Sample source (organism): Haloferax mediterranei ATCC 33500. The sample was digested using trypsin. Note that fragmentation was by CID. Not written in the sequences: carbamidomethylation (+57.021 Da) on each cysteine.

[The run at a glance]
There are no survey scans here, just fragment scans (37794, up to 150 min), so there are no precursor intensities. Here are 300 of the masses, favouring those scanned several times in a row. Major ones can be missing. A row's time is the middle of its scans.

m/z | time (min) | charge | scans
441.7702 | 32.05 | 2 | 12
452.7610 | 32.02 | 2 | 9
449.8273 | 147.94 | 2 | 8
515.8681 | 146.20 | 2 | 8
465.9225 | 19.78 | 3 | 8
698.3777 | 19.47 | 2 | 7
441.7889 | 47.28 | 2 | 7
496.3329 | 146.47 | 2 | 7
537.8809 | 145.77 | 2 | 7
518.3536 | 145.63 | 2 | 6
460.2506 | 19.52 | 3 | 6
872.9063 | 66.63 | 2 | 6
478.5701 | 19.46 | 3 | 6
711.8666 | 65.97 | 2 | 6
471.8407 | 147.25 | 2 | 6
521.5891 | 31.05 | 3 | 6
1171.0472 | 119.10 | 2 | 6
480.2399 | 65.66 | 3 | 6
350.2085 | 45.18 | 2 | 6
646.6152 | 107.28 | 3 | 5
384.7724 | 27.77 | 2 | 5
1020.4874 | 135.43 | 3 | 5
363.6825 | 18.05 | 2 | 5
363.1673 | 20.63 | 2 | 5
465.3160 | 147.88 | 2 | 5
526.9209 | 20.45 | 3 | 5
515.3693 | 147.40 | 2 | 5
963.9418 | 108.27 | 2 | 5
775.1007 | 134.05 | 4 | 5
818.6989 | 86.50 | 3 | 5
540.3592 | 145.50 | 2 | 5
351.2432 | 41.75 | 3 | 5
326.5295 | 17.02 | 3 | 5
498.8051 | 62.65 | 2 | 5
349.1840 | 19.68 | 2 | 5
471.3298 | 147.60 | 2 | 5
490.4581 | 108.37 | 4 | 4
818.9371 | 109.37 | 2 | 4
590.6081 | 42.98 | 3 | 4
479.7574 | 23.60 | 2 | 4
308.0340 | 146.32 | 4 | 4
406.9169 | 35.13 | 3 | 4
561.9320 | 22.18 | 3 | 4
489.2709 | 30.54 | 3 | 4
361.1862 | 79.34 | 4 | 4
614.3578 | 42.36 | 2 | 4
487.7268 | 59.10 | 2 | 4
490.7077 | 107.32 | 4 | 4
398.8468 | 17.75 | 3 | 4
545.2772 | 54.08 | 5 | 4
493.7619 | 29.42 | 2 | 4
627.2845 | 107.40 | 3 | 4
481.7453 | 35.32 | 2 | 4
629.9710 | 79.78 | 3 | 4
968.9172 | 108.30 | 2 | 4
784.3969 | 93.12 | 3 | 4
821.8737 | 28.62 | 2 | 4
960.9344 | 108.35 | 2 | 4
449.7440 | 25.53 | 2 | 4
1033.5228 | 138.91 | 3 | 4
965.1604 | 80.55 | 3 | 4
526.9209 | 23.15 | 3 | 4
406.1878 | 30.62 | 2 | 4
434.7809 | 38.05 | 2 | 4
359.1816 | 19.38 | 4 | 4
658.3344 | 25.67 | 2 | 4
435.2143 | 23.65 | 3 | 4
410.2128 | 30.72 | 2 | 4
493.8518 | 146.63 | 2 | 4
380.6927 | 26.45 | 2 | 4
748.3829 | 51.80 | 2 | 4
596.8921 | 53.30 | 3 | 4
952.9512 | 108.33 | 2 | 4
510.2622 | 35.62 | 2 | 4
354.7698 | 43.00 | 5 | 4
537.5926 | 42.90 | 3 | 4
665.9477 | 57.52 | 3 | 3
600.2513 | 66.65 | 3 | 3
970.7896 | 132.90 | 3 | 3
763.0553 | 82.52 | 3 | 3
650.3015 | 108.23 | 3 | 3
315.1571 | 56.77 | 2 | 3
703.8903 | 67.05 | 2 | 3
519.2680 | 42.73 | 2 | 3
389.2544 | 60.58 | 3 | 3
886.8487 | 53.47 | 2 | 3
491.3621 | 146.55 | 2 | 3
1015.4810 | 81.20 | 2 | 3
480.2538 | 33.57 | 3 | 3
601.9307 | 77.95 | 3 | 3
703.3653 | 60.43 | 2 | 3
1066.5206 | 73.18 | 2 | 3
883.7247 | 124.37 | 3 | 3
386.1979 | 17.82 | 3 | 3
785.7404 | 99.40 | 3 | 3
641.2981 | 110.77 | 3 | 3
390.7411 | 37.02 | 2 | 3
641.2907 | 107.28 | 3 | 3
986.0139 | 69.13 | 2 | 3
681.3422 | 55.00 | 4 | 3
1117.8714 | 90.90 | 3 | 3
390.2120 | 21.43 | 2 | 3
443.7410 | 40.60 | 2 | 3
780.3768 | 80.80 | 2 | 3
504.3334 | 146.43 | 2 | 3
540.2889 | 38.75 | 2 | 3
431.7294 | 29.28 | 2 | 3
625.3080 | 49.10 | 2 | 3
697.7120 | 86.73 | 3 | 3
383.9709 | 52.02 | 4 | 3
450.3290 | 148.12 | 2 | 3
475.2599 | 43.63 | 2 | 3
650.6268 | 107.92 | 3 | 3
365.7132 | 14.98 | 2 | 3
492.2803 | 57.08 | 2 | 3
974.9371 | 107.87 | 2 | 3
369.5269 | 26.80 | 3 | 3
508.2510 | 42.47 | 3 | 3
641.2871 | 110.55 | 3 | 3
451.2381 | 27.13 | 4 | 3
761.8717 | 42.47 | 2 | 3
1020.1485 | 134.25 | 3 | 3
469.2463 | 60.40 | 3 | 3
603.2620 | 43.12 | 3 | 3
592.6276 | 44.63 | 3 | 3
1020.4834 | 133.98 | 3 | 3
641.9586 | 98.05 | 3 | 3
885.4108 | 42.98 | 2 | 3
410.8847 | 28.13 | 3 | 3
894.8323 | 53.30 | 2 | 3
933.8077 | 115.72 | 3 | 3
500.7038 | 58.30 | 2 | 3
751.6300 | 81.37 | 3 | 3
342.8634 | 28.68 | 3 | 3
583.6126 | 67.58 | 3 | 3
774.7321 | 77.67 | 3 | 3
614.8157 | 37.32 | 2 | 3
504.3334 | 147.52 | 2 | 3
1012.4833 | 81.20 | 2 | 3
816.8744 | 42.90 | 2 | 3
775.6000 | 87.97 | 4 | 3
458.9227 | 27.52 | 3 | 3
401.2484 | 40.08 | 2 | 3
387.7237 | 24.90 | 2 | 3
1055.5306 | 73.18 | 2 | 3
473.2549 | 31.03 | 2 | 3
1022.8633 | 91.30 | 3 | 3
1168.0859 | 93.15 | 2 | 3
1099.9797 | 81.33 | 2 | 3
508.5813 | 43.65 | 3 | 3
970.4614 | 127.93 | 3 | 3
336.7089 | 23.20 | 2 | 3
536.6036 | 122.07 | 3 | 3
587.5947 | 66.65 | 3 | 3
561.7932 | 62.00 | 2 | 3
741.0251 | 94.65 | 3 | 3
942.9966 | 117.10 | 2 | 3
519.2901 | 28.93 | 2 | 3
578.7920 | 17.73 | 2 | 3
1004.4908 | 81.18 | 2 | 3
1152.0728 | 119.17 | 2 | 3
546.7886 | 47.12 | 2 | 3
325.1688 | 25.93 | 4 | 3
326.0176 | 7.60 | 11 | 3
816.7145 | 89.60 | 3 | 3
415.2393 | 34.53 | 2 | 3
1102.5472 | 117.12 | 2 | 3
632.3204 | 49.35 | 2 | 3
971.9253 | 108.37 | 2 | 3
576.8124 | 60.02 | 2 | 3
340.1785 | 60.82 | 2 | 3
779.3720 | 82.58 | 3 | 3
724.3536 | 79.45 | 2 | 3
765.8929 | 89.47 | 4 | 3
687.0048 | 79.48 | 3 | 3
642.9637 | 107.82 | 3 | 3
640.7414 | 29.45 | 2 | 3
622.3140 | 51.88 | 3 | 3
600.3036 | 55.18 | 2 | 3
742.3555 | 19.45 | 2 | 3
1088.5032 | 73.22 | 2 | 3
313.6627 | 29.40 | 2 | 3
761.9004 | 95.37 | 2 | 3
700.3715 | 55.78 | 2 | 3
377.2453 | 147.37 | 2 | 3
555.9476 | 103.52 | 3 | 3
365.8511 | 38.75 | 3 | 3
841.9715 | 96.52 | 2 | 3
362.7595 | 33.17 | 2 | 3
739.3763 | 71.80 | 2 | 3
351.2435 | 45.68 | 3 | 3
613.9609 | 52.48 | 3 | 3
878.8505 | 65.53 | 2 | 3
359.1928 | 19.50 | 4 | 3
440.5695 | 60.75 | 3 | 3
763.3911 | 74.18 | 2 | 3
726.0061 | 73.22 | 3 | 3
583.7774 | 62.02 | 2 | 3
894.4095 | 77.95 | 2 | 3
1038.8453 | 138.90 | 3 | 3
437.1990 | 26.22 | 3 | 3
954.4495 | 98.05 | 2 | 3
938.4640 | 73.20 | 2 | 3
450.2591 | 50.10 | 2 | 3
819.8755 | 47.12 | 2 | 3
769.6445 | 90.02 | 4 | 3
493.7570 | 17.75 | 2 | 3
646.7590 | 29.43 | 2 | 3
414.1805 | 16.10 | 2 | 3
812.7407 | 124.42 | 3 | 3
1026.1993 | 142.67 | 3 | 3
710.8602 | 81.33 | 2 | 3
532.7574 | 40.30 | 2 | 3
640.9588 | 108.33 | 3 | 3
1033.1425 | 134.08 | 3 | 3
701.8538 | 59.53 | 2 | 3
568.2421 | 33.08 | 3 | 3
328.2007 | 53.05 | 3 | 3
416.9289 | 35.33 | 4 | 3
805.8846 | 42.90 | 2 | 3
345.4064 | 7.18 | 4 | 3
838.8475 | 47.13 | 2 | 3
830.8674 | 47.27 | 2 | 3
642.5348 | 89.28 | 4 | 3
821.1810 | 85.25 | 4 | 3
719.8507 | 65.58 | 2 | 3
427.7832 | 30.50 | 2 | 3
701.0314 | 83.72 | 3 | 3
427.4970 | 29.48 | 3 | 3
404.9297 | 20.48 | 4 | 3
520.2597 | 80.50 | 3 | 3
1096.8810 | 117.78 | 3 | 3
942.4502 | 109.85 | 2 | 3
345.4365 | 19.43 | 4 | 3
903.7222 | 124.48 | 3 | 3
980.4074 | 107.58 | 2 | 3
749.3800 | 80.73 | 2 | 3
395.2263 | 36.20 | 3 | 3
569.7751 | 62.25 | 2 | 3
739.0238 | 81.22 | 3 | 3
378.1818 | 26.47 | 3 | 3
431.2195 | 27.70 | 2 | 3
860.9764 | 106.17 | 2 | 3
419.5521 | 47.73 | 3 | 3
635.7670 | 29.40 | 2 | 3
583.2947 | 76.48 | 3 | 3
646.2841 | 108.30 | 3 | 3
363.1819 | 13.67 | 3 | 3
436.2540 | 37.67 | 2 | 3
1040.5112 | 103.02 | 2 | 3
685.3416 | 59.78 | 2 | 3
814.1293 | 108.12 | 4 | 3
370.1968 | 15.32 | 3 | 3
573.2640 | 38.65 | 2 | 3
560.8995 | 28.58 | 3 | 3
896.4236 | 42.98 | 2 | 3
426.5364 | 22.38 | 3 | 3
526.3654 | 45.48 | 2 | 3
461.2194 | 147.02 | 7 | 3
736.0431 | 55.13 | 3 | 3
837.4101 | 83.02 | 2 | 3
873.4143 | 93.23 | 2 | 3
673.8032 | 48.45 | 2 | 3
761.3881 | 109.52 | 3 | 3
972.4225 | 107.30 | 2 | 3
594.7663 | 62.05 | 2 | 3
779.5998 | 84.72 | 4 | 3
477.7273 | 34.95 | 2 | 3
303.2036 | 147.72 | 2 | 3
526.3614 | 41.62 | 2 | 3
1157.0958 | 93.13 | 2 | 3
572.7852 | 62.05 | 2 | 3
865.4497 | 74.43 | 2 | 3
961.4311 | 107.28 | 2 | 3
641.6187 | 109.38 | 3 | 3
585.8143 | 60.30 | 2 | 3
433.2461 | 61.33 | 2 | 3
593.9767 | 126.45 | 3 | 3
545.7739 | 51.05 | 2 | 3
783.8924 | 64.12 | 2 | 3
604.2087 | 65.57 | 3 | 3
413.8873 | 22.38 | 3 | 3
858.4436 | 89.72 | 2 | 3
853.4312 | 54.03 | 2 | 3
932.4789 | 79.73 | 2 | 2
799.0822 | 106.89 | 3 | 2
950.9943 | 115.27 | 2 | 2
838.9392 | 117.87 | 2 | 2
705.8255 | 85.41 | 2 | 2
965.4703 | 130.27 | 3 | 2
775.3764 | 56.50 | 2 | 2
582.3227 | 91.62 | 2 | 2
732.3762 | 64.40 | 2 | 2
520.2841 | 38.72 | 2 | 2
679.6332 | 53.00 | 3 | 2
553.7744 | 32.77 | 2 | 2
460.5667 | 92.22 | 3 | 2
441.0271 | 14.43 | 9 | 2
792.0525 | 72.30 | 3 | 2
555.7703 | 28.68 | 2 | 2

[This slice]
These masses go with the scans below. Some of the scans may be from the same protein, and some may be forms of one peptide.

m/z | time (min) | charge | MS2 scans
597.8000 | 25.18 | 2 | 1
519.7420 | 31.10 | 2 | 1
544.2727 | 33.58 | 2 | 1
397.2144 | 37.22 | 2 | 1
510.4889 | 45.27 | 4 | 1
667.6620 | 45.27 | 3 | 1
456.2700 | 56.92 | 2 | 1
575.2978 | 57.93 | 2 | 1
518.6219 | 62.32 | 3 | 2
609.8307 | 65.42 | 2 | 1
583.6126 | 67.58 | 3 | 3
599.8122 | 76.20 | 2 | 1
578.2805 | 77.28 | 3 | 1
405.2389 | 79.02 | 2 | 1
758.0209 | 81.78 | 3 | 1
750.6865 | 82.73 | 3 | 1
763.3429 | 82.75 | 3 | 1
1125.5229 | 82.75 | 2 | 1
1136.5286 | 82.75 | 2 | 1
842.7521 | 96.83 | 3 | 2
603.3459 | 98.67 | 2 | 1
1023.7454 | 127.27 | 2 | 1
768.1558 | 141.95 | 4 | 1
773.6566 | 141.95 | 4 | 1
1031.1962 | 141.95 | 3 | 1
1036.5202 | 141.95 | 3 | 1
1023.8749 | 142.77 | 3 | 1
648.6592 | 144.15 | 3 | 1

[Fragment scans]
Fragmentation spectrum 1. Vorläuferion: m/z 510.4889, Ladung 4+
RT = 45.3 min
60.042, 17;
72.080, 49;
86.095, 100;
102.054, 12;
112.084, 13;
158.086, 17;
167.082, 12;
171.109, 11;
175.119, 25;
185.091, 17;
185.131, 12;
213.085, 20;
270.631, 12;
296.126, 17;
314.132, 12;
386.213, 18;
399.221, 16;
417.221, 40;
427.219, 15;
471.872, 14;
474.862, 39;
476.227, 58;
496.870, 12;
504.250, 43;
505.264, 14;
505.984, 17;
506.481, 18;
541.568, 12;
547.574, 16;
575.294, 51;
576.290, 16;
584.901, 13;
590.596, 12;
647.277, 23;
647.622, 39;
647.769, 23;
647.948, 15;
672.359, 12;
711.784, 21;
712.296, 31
Fragment annotation: 175.119: y1 +R | 417.221: y4 +GGQ | 504.250: y5 +S | 547.574: y15³⁺ | 590.596: y16³⁺ +E | 399.221: b4 | 647.277: b12²⁺ | 505.984: prec-H2O⁴⁺ | 72.080: imm. V | 86.095: imm. L/I | 102.054: imm. E
Top candidate: VGLEGVENDRADELSGGQR with a potassium ion in place of a proton (+37.956 Da) (unlocalised), tentative

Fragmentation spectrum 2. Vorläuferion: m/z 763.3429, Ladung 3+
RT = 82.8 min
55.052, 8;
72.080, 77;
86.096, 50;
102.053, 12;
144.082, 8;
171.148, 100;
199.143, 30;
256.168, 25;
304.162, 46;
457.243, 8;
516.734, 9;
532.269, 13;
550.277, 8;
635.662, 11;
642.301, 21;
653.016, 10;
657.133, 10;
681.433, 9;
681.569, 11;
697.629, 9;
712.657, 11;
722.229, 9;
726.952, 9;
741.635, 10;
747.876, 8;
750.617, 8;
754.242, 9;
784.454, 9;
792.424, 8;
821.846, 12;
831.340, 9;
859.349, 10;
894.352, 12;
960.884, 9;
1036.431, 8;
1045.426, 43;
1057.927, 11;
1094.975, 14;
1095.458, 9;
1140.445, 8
Fragment annotation: 304.162: y2 +ER | 532.269: y4 +LD | 859.349: y15²⁺ | 1045.426: y19²⁺ | 1094.975: y20²⁺ +V | 199.143: b2 +VV | 256.168: b3 +G | 821.846: y14-H2O²⁺ | 1036.431: y19-H2O²⁺ | 171.148: a2 | 72.080: imm. V | 86.096: imm. L/I | 102.053: imm. E
Top candidate: VVGLSDGELVFEGDADDLDER + a potassium ion in place of a proton (+37.956 Da) (site open), speculative

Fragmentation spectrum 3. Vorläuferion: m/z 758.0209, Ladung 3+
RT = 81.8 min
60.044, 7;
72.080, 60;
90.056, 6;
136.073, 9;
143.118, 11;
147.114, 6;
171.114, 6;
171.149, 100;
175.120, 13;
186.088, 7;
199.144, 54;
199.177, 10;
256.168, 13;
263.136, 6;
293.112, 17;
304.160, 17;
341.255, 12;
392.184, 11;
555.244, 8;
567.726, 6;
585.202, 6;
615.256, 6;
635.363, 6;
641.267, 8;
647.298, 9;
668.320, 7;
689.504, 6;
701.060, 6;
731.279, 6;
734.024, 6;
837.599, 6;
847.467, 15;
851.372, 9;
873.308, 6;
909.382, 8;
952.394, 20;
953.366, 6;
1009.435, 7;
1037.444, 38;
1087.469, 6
Fragment annotation: 175.120: y1 +R | 304.160: y2 +E | 647.298: y5 +DLD | 567.726: y10²⁺ | 641.267: y11²⁺ +F | 851.372: y15²⁺ | 952.394: y17²⁺ +SD | 1037.444: y19²⁺ +GL | 199.144: b2 +VV | 256.168: b3 +G | 171.149: a2 | 143.118: int. GL-CO | 171.114: int. GL | 60.044: imm. S | 72.080: imm. V
Top candidate: VVGLSDGELVFEGDADDLDER with a sodium ion in place of a proton (+21.982 Da); the site is not settled, tentative

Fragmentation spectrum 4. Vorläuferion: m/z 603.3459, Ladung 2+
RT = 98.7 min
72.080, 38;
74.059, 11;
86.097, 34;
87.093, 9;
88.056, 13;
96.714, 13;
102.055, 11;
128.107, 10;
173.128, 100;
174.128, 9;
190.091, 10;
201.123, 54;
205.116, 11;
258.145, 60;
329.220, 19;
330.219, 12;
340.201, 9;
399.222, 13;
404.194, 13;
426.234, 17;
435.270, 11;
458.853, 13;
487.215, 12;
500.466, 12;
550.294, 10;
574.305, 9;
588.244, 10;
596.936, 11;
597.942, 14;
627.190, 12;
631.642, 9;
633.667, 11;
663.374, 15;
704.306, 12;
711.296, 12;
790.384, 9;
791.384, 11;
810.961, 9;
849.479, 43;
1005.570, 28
Fragment annotation: 435.270: y3 +FIR | 550.294: y4 +D | 663.374: y5 +L | 849.479: y7 +SV | 1005.570: y9 +GV | 201.123: b2 +SL | 258.145: b3 +G | 426.234: b5-H2O | 173.128: a2 | 72.080: imm. V | 86.097: imm. L/I
Top candidate: SLGVSVLDFIR, firm

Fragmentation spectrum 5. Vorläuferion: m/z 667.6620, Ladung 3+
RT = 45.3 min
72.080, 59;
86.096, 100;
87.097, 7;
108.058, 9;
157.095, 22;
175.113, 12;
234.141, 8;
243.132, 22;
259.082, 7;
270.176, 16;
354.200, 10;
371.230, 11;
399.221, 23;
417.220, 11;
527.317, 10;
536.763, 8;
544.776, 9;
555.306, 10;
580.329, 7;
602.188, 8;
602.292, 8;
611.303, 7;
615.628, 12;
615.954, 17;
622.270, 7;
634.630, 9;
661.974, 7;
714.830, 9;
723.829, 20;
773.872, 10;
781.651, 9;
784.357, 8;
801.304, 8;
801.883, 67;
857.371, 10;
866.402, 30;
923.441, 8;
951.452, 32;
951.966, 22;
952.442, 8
Fragment annotation: 417.220: y4 | 544.776: y10²⁺ | 602.292: y11²⁺ +D | 723.829: y13²⁺ +EN | 801.883: y15²⁺ +GV | 866.402: y16²⁺ +E | 615.628: y17³⁺ +L | 951.452: y18²⁺ +G | 157.095: b2 +VG | 270.176: b3 +L | 399.221: b4 +E | 555.306: b6 +GV | 714.830: y13-H2O²⁺ | 784.357: b15-NH3²⁺ | 371.230: a4 | 527.317: a6 | 661.974: prec-NH3³⁺ | 243.132: int. LE | 72.080: imm. V | 86.096: imm. L/I
Top candidate: VGLEGVENDRADELSGGQR, good

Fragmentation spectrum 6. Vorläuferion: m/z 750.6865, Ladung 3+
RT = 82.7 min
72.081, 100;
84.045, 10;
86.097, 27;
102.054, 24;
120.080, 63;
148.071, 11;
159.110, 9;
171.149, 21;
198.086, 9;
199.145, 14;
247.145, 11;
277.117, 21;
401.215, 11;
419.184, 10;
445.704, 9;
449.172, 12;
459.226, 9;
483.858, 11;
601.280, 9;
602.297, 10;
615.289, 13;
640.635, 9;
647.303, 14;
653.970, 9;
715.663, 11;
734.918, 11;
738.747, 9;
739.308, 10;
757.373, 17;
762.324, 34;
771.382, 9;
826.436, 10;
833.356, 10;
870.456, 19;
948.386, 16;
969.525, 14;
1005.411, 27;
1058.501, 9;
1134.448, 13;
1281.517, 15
Fragment annotation: 419.184: y3 +DER | 647.303: y5 +DL | 762.324: y6 +D | 833.356: y7 +A | 948.386: y8 +D | 1005.411: y9 +G | 1134.448: y10 +E | 1281.517: y11 +F | 199.145: b2 +VV | 757.373: b8 | 870.456: b9 +L | 969.525: b10 +V | 171.149: a2 | 247.145: int. VF | 277.117: int. FE | 72.081: imm. V | 84.045: imm. E-H2O | 86.097: imm. L/I | 102.054: imm. E | 120.080: imm. F
Top candidate: VVGLSDGELVFEGDADDLDER, firm

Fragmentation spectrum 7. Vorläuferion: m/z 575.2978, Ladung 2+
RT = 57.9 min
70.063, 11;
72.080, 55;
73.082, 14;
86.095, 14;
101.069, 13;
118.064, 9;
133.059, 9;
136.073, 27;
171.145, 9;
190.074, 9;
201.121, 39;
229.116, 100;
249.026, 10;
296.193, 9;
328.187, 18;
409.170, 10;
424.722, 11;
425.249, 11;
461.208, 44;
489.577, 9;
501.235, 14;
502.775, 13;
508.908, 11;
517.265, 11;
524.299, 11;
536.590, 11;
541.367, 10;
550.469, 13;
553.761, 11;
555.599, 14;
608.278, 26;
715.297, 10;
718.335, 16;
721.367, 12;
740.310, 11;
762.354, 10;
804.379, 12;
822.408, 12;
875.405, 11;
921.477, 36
Fragment annotation: 461.208: y4 | 608.278: y5 +F | 721.367: y6 +I | 822.408: y7 +T | 921.477: y8 +V | 229.116: b2 +VE | 328.187: b3 +V | 524.299: b5-H2O | 201.121: a2 | 72.080: imm. V | 86.095: imm. L/I
Top candidate: VEVTIFGNDR, firm

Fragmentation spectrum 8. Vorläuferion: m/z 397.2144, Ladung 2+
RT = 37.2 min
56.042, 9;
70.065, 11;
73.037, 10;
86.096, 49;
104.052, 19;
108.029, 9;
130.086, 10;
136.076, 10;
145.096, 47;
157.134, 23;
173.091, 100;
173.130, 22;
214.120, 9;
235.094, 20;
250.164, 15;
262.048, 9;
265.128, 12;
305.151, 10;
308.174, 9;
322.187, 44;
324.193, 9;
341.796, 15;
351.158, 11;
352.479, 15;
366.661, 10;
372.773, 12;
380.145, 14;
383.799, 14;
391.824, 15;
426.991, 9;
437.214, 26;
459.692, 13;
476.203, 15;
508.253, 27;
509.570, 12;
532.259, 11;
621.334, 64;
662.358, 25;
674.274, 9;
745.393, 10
Fragment annotation: 322.187: y2 +FR | 437.214: y3 +D | 508.253: y4 +A | 621.334: y5 +I | 173.091: b2 +TA | 145.096: a2 | 86.096: imm. L/I
Top candidate: TAIADFR, good

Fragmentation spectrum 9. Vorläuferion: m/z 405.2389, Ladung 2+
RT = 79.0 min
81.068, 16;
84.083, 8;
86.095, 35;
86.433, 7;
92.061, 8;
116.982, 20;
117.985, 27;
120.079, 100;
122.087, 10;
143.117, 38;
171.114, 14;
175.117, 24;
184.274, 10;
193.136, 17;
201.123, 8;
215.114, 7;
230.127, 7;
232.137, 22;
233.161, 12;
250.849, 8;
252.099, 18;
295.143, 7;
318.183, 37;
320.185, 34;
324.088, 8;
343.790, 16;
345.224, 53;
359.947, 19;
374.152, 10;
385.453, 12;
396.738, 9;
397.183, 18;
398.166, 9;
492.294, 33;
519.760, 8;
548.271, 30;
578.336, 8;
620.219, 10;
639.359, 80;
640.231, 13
Fragment annotation: 175.117: y1 +R | 232.137: y2 +G | 345.224: y3 +L | 492.294: y4 +F | 639.359: y5 +F | 320.185: y5²⁺ | 171.114: b2 +GL | 318.183: b3 +F | 578.336: b5 +FL | 215.114: y2-NH3 | 143.117: a2 | 295.143: int. FF | 86.095: imm. L/I | 120.079: imm. F
Top candidate: GLFFLGR, firm

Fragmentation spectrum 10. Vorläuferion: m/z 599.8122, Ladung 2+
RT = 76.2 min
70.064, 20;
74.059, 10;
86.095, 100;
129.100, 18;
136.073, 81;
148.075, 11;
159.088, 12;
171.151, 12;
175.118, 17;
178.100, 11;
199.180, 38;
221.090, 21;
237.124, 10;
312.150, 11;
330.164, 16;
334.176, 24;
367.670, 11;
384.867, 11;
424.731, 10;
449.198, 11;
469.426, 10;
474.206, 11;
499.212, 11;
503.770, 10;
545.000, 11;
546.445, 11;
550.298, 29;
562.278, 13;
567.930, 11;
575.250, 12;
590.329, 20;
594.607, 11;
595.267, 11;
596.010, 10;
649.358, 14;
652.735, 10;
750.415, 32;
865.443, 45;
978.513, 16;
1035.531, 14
Fragment annotation: 175.118: y1 +R | 550.298: y4 +IFD | 649.358: y5 +V | 750.415: y6 +T | 865.443: y7 +D | 978.513: y8 +L | 1035.531: y9 +G | 221.090: b2 +YG | 334.176: b3 +L | 449.198: b4 +D | 330.164: int. LDT | 74.059: imm. T | 86.095: imm. L/I | 136.073: imm. Y
Top candidate: YGLDTVIFDR, firm

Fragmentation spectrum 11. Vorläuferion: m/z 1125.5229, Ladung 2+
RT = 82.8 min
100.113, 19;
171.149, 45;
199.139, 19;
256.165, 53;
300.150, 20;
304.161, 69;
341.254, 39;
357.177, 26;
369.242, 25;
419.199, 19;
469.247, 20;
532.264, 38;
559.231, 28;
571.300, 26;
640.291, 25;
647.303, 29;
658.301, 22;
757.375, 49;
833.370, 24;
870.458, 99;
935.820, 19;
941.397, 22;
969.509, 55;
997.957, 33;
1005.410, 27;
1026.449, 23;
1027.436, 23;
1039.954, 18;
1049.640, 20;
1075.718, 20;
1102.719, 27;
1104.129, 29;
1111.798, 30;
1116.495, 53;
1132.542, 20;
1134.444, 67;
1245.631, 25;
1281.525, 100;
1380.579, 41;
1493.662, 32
Same neutral mass as scan 6, in a different charge state and at about the same time. Recurring here: that scan's b8, b9, b10, y5, y7, y9, y10 and y11.
Fragment annotation: 304.161: y2 +ER | 532.264: y4 +LD | 647.303: y5 +D | 833.370: y7 +AD | 1005.410: y9 +GD | 1134.444: y10 +E | 1281.525: y11 +F | 1380.579: y12 +V | 1493.662: y13 +L | 941.397: y17²⁺ | 997.957: y18²⁺ +L | 1026.449: y19²⁺ +G | 256.165: b3 +VVG | 369.242: b4 +L | 571.300: b6 +SD | 757.375: b8 +GE | 870.458: b9 +L | 969.509: b10 +V | 1245.631: b12 +FE | 171.149: a2 | 341.254: a4
Top candidate: VVGLSDGELVFEGDADDLDER, firm

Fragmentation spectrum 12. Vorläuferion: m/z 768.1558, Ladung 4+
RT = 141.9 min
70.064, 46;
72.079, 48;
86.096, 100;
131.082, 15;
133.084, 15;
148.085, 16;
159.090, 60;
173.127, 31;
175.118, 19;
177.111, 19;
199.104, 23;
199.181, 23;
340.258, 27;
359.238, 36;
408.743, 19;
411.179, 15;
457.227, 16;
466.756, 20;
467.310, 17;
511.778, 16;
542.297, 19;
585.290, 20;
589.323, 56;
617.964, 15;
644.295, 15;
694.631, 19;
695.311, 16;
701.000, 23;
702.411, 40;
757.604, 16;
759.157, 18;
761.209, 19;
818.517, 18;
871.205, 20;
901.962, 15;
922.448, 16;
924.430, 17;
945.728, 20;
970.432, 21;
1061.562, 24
Fragment annotation: 175.118: y1 +R | 359.238: y3 +IA | 589.323: y5 +TE | 702.411: y6 +L | 1061.562: y9 +MDL | 901.962: y16²⁺ | 340.258: b3 +ILL | 199.181: a2 | 457.227: int. LVDE | 70.064: imm. P | 72.079: imm. V | 86.096: imm. L/I
Top candidate: ILLVDEPTSALDPETSVEVMDLLTEIAR, good

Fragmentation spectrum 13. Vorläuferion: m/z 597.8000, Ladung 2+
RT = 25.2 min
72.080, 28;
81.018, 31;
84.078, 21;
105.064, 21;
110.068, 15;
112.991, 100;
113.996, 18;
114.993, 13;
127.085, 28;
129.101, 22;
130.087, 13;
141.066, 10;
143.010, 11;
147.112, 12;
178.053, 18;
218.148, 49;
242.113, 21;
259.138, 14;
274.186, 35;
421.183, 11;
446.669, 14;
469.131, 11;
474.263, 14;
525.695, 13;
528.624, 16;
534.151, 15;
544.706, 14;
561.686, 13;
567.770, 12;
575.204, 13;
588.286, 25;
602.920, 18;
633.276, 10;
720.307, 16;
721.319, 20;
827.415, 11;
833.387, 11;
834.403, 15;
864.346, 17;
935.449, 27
Fragment annotation: 147.112: y1 +K | 218.148: y2 +A | 864.346: b7 | 129.101: y1-H2O | 130.087: y1-NH3
Top candidate: RNFDSEDIAK, tentative

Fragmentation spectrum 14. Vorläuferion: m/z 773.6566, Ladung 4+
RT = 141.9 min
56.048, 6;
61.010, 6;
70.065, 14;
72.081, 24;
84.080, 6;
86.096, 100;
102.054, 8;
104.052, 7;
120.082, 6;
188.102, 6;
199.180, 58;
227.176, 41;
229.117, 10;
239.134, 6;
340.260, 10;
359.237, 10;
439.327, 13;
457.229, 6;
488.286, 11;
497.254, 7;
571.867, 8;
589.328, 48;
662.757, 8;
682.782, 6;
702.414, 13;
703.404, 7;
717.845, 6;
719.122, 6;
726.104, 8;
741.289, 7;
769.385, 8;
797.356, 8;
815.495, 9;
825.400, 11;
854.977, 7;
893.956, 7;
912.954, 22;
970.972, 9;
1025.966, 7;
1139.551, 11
Fragment annotation: 359.237: y3 +IAR | 488.286: y4 +E | 589.328: y5 +T | 702.414: y6 +L | 815.495: y7 +L | 912.954: y16²⁺ | 227.176: b2 +IL | 340.260: b3 +L | 439.327: b4 +V | 199.180: a2 | 769.385: prec-NH3⁴⁺ | 229.117: int. LD | 457.229: int. LVDE | 70.065: imm. P | 72.081: imm. V | 86.096: imm. L/I | 102.054: imm. E | 104.052: imm. M
Top candidate: ILLVDEPTSALDPETSVEVMDLLTEIAR with a sodium ion in place of a proton (+21.982 Da); the site is not settled, tentative

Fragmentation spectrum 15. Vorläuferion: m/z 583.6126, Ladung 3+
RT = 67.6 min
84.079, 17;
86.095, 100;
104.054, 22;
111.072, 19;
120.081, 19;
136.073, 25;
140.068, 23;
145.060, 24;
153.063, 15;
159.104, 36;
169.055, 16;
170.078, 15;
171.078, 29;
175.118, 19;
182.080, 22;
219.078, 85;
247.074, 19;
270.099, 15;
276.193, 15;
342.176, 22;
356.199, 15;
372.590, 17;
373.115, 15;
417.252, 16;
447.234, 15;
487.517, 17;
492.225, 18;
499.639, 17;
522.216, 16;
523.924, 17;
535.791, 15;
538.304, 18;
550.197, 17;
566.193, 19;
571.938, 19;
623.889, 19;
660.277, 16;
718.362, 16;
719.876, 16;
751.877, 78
Fragment annotation: 175.118: y1 +R | 417.252: y3 +IE | 751.877: y12²⁺ | 247.074: b2 +DM | 719.876: y12-CH4SO²⁺ | 219.078: a2 | 86.095: imm. L/I | 104.054: imm. M | 120.081: imm. F
Top candidate: DMGM[+15.9949]IHQEFNLIER, tentative

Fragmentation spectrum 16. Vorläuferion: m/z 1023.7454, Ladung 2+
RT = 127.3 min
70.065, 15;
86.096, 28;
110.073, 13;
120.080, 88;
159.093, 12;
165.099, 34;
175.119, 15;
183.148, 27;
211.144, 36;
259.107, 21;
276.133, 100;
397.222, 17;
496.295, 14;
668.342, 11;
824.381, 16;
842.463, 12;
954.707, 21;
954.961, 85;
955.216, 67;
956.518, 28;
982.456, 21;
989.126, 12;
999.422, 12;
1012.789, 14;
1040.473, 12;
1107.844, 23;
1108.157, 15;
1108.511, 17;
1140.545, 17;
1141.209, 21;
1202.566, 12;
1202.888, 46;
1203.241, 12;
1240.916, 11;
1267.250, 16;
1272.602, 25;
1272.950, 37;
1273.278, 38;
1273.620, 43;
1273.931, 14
Fragment annotation: none made
Top candidate: unknown

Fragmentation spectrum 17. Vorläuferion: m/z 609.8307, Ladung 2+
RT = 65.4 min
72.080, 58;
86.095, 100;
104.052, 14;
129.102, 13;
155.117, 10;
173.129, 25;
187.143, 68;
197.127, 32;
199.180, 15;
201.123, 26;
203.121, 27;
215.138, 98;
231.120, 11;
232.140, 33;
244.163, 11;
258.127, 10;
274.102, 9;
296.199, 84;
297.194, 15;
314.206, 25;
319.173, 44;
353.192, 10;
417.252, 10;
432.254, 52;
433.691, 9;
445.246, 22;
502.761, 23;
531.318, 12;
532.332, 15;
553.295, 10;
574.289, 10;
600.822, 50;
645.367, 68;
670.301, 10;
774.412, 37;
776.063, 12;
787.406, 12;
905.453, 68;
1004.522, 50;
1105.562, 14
Fragment annotation: 232.140: y2 +GR | 319.173: y3 +S | 432.254: y4 +L | 531.318: y5 +V | 645.367: y6 +N | 774.412: y7 +E | 905.453: y8 +M | 1004.522: y9 +V | 502.761: y9²⁺ | 1105.562: y10 +T | 215.138: b2 +LT | 314.206: b3 +V | 445.246: b4 +M | 574.289: b5 +E | 787.406: b7 +NV | 197.127: b2-H2O | 296.199: b3-H2O | 187.143: a2 | 417.252: a4 | 600.822: prec-H2O²⁺ | 173.129: int. TV-CO | 201.123: int. TV | 72.080: imm. V | 86.095: imm. L/I | 104.052: imm. M
Top candidate: LTVMENVLSGR, firm

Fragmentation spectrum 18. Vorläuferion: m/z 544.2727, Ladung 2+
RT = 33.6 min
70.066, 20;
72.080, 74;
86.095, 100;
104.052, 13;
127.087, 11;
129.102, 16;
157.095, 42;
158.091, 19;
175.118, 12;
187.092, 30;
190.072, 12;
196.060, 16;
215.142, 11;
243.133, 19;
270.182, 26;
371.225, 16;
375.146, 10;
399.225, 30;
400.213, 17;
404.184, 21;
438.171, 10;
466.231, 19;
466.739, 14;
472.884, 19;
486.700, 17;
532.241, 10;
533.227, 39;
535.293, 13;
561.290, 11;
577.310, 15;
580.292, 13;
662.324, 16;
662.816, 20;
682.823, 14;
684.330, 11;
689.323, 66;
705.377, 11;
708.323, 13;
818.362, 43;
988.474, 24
Compared with scan 5, this peptide measures about 913.43 Da lighter. Shared peaks include scan 5's b2, b3 and b4.
Fragment annotation: 175.118: y1 +R | 404.184: y3 +ND | 533.227: y4 +E | 689.323: y6 +GV | 818.362: y7 +E | 466.231: y8²⁺ +L | 988.474: y9 +G | 157.095: b2 +VG | 270.182: b3 +L | 399.225: b4 +E | 158.091: y1-NH3 | 129.102: a2 | 243.133: int. LE | 72.080: imm. V | 86.095: imm. L/I
Top candidate: VGLEGVENDR, firm

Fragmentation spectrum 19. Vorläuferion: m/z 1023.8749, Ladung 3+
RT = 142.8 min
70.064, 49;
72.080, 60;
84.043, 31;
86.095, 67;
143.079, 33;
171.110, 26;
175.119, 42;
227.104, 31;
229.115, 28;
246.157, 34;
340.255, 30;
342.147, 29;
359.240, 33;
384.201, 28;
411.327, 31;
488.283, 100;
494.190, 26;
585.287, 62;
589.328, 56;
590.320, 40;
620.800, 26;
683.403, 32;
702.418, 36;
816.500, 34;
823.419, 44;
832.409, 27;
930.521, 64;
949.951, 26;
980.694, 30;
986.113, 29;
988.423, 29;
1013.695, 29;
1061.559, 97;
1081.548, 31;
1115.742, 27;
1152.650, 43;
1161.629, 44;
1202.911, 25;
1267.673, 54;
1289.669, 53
Same neutral mass as scan 12, at another charge. Shared peaks include that scan's b3, y1, y3, y5, y6 and y9.
Fragment annotation: 175.119: y1 +R | 246.157: y2 +A | 359.240: y3 +I | 488.283: y4 +E | 589.328: y5 +T | 702.418: y6 +L | 930.521: y8 +DL | 1061.559: y9 +M | 1289.669: y11 +EV | 340.255: b3 +ILL | 683.403: b6 +VDE | 1152.650: b11 | 1267.673: b12 +D | 227.104: int. EP | 585.287: int. PTSALD | 70.064: imm. P | 72.080: imm. V | 86.095: imm. L/I
Top candidate: ILLVDEPTSALDPETSVEVMDLLTEIAR, good

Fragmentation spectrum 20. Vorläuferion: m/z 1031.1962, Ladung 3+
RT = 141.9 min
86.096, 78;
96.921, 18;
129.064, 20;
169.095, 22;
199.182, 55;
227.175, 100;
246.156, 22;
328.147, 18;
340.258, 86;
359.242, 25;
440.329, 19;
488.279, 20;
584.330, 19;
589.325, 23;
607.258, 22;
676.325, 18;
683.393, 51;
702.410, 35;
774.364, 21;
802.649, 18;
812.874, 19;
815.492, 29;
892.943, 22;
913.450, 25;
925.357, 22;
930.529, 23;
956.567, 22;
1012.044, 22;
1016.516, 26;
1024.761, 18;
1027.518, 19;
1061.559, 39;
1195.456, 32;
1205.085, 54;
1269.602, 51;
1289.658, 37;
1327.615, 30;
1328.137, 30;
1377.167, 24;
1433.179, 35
Fragment annotation: 246.156: y2 +AR | 359.242: y3 +I | 488.279: y4 +E | 589.325: y5 +T | 702.410: y6 +L | 815.492: y7 +L | 930.529: y8 +D | 1061.559: y9 +M | 1289.658: y11 +EV | 1205.085: y22²⁺ | 1269.602: y23²⁺ +E | 1433.179: y26²⁺ +LVD | 227.175: b2 +IL | 340.258: b3 +L | 683.393: b6 +VDE | 199.182: a2 | 328.147: int. EPT | 86.096: imm. L/I
Top candidate: ILLVDEPTSALDPETSVEVMDLLTEIAR with a sodium ion in place of a proton (+21.982 Da) (unlocalised), tentative

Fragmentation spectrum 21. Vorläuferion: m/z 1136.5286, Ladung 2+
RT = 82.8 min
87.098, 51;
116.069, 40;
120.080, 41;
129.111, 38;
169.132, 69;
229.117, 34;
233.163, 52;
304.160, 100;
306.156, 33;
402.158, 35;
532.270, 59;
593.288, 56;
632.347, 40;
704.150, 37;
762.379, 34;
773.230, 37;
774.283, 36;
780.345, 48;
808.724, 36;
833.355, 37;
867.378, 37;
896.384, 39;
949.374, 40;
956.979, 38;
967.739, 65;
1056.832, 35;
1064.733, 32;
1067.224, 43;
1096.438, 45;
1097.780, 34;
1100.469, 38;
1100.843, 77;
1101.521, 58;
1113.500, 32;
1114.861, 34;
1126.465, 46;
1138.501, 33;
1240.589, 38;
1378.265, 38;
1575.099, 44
Fragment annotation: 304.160: y2 +ER | 532.270: y4 +LD | 833.355: y7 +ADD | 593.288: b6 | 402.158: y3-NH3 | 120.080: imm. F
Top candidate: VVGLSDGELVFEGDADDLDER + a sodium ion in place of a proton (+21.982 Da) (site open), speculative

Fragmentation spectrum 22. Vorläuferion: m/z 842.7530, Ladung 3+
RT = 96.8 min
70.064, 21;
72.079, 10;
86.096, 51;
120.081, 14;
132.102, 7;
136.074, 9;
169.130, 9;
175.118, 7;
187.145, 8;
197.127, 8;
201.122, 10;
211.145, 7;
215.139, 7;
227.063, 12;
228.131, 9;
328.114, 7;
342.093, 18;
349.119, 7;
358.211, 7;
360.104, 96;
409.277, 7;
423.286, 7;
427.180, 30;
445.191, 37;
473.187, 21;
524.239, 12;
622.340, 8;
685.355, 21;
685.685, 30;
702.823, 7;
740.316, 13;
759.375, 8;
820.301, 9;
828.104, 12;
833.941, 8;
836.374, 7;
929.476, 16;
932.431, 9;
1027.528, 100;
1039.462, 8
Fragment annotation: 175.118: y1 +R | 524.239: y4 +YAD | 740.316: y6 +TD | 1039.462: y9 +DLA | 702.823: y12²⁺ +HEV | 759.375: y13²⁺ +I | 929.476: y16²⁺ +LIN | 1027.528: y18²⁺ +PV | 360.104: b3 +EDD | 473.187: b4 +I | 227.063: b2-H2O | 342.093: b3-H2O | 445.191: a4 | 197.127: int. PV | 211.145: int. IP | 228.131: int. IN | 70.064: imm. P | 72.079: imm. V | 86.096: imm. L/I | 136.074: imm. Y
Top candidate: EDDIPVLINIHEVDLATDYADR, good

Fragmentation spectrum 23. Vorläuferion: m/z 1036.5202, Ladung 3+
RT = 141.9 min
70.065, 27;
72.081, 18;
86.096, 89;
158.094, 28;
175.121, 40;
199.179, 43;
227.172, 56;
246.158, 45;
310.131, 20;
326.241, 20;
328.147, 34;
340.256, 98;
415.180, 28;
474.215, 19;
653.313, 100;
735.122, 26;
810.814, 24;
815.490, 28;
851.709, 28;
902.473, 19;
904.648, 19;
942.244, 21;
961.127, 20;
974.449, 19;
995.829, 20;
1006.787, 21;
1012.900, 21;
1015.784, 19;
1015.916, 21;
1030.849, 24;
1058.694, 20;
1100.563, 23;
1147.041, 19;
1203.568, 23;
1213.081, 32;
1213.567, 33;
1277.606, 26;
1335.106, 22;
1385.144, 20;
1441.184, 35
Fragment annotation: 175.121: y1 +R | 246.158: y2 +A | 815.490: y7 | 1213.081: y22²⁺ | 1277.606: y23²⁺ +E | 1335.106: y24²⁺ +D | 1441.184: y26²⁺ +LV | 961.127: y26³⁺ | 227.172: b2 +IL | 340.256: b3 +L | 158.094: y1-NH3 | 199.179: a2 | 1030.849: prec-NH3³⁺ | 326.241: int. LLV | 328.147: int. EPT | 415.180: int. EPTS | 70.065: imm. P | 72.081: imm. V | 86.096: imm. L/I
Top candidate: ILLVDEPTSALDPETSVEVMDLLTEIAR, carrying a calcium ion in place of two protons (+37.947 Da) at an undetermined site, speculative

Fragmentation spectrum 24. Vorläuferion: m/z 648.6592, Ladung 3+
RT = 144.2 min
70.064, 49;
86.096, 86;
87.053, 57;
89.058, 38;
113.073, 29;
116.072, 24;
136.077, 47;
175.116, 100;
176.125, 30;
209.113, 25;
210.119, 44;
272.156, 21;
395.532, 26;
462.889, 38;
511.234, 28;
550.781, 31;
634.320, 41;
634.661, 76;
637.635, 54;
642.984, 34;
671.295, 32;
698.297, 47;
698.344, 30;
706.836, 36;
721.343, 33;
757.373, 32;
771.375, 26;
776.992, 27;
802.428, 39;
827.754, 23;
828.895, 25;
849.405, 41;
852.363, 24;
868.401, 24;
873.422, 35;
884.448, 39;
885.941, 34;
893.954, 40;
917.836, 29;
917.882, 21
Fragment annotation: none made
Top candidate: no peptide assigned

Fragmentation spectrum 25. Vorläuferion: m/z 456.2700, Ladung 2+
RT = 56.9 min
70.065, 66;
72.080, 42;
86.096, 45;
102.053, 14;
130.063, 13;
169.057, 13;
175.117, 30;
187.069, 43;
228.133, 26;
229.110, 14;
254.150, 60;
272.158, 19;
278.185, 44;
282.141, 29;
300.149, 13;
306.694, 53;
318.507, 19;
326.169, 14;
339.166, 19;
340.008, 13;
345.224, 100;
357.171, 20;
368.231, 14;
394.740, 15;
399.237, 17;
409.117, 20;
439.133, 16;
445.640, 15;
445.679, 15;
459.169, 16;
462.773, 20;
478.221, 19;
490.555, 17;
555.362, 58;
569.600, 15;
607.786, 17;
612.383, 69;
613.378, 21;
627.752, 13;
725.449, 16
Fragment annotation: 175.117: y1 +R | 345.224: y3 +GI | 555.362: y5 +PL | 278.185: y5²⁺ | 612.383: y6 +G | 306.694: y6²⁺ | 187.069: b2 +EG | 357.171: b4 +IG | 169.057: b2-H2O | 282.141: b3-H2O | 339.166: b4-H2O | 102.053: a1 | 272.158: a3 | 228.133: int. GIG | 70.065: imm. P | 86.096: imm. L/I
Top candidate: EGIGPLGIR, firm

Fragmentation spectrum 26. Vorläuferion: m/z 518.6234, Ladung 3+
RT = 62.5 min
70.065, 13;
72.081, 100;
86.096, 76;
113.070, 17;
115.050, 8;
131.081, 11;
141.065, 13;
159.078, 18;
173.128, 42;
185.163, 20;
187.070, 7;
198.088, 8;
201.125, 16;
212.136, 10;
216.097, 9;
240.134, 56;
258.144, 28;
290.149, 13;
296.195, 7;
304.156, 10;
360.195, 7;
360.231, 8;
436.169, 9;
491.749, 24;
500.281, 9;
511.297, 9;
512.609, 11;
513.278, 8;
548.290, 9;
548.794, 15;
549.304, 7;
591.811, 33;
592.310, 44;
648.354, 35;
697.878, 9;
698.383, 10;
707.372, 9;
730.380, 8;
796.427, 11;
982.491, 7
Fragment annotation: none made
Top candidate: unidentified

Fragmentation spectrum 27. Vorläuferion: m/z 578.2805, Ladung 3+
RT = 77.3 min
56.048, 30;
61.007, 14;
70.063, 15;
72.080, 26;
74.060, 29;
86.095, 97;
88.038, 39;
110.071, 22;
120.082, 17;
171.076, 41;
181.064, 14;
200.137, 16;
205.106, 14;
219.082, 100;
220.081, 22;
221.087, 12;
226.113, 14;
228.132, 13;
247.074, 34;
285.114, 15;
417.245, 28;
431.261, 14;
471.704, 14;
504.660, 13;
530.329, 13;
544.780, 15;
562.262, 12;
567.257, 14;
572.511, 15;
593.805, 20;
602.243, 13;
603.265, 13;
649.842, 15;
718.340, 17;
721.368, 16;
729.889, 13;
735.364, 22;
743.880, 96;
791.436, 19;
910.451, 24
Fragment annotation: 417.245: y3 +IER | 530.329: y4 +L | 791.436: y6 +FN | 649.842: y10²⁺ | 743.880: y12²⁺ +GM | 247.074: b2 +DM | 602.243: b10²⁺ | 735.364: y12-NH3²⁺ | 88.038: a1 | 219.082: a2 | 200.137: int. NL-CO | 228.132: int. NL | 86.095: imm. L/I | 110.071: imm. H | 120.082: imm. F
Top candidate: DMGMIHQEFNLIER, good

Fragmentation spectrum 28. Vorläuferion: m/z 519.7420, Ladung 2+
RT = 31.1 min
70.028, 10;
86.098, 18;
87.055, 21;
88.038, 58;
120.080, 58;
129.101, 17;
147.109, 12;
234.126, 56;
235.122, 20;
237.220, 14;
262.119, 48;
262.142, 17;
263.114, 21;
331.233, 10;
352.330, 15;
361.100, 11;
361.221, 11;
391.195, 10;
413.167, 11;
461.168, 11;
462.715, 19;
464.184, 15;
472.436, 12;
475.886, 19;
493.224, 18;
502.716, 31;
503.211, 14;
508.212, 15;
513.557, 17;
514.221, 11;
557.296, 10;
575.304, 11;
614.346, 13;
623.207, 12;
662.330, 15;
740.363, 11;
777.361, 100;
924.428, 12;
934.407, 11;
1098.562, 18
Fragment annotation: 331.233: y3 +IAK | 575.304: y5 +ED | 662.330: y6 +S | 777.361: y7 +D | 924.428: y8 +F | 462.715: y8²⁺ | 262.119: b2 +NF | 464.184: b4 +DS | 129.101: y1-H2O | 557.296: y5-H2O | 87.055: a1 | 234.126: a2 | 86.098: imm. L/I | 88.038: imm. D | 120.080: imm. F
Top candidate: NFDSEDIAK, firm

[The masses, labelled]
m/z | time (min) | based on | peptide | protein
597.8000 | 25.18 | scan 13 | RNFDSEDIAK (uncertain) | phnC2, if the peptide is right
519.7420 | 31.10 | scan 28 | NFDSEDIAK | phnC2
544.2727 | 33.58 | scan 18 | VGLEGVENDR | phnC2
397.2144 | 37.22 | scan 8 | TAIADFR | trxB5
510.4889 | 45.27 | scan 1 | VGLEGVENDRADELSGGQR, carrying a potassium ion in place of a proton (+37.956 Da) at an undetermined site (only a guess) | phnC2, if the peptide is right
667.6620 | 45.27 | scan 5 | VGLEGVENDRADELSGGQR | phnC2
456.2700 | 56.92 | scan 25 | EGIGPLGIR | DUF2070 family protein (I3R284)
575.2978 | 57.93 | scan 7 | VEVTIFGNDR | DUF2070 family protein (I3R284)
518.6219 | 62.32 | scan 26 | no label | -
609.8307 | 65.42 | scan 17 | LTVMENVLSGR | phnC2
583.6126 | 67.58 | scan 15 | DMGM[+15.9949]IHQEFNLIER (uncertain) | phnC2, if the peptide is right
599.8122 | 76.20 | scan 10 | YGLDTVIFDR | trxB5
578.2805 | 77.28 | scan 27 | DMGMIHQEFNLIER | phnC2
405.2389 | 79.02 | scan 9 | GLFFLGR | DUF2070 family protein (I3R284)
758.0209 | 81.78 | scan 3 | VVGLSDGELVFEGDADDLDER with a sodium ion in place of a proton (+21.982 Da); the site is not settled (only a guess) | phnC2, if the peptide is right
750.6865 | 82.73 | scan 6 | VVGLSDGELVFEGDADDLDER | phnC2
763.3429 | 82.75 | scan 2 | VVGLSDGELVFEGDADDLDER plus a potassium ion in place of a proton (+37.956 Da), site not determined (only a guess) | phnC2, if the peptide is right
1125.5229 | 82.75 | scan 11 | VVGLSDGELVFEGDADDLDER | phnC2
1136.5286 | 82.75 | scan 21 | VVGLSDGELVFEGDADDLDER plus a sodium ion in place of a proton (+21.982 Da), site not determined (only a guess) | phnC2, if the peptide is right
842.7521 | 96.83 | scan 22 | EDDIPVLINIHEVDLATDYADR | phnC2
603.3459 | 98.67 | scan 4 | SLGVSVLDFIR | DUF2070 family protein (I3R284)
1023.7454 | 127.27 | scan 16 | no label | -
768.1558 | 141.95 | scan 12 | ILLVDEPTSALDPETSVEVMDLLTEIAR | phnC2
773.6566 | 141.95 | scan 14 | ILLVDEPTSALDPETSVEVMDLLTEIAR plus a sodium ion in place of a proton (+21.982 Da), site not determined (only a guess) | phnC2, if the peptide is right
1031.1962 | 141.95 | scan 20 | ILLVDEPTSALDPETSVEVMDLLTEIAR + a sodium ion in place of a proton (+21.982 Da) (site open) (only a guess) | phnC2, if the peptide is right
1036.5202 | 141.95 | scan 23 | ILLVDEPTSALDPETSVEVMDLLTEIAR, carrying a calcium ion in place of two protons (+37.947 Da) at an undetermined site (only a guess) | phnC2, if the peptide is right
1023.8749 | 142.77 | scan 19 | ILLVDEPTSALDPETSVEVMDLLTEIAR | phnC2
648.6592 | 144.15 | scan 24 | no label | -

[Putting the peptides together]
- Scans 4, 7, 9 and 25: 4 peptides of DUF2070 family protein (HFX_0620, I3R284). These scans cover residues 51-57, 241-251, 484-492 and 591-600 of its 637 residues.
- Scans 5, 6, 11, 12, 17, 18, 19, 22, 27 and 28: 8 peptides of Phosphonate ABC transporter ATP-binding protein (phnC2, I3R6I6). These scans cover residues 80-104, 117-125, 133-151 and 166-236 of its 264 residues. Scans 1, 2, 3, 13, 14, 15, 20, 21 and 23 may belong here too.
- Scans 8 and 10: 2 peptides of NAD(P)/FAD-dependent oxidoreductase (trxB5, I3R4S5). These scans cover residues 38-47 and 193-199 of its 309 residues.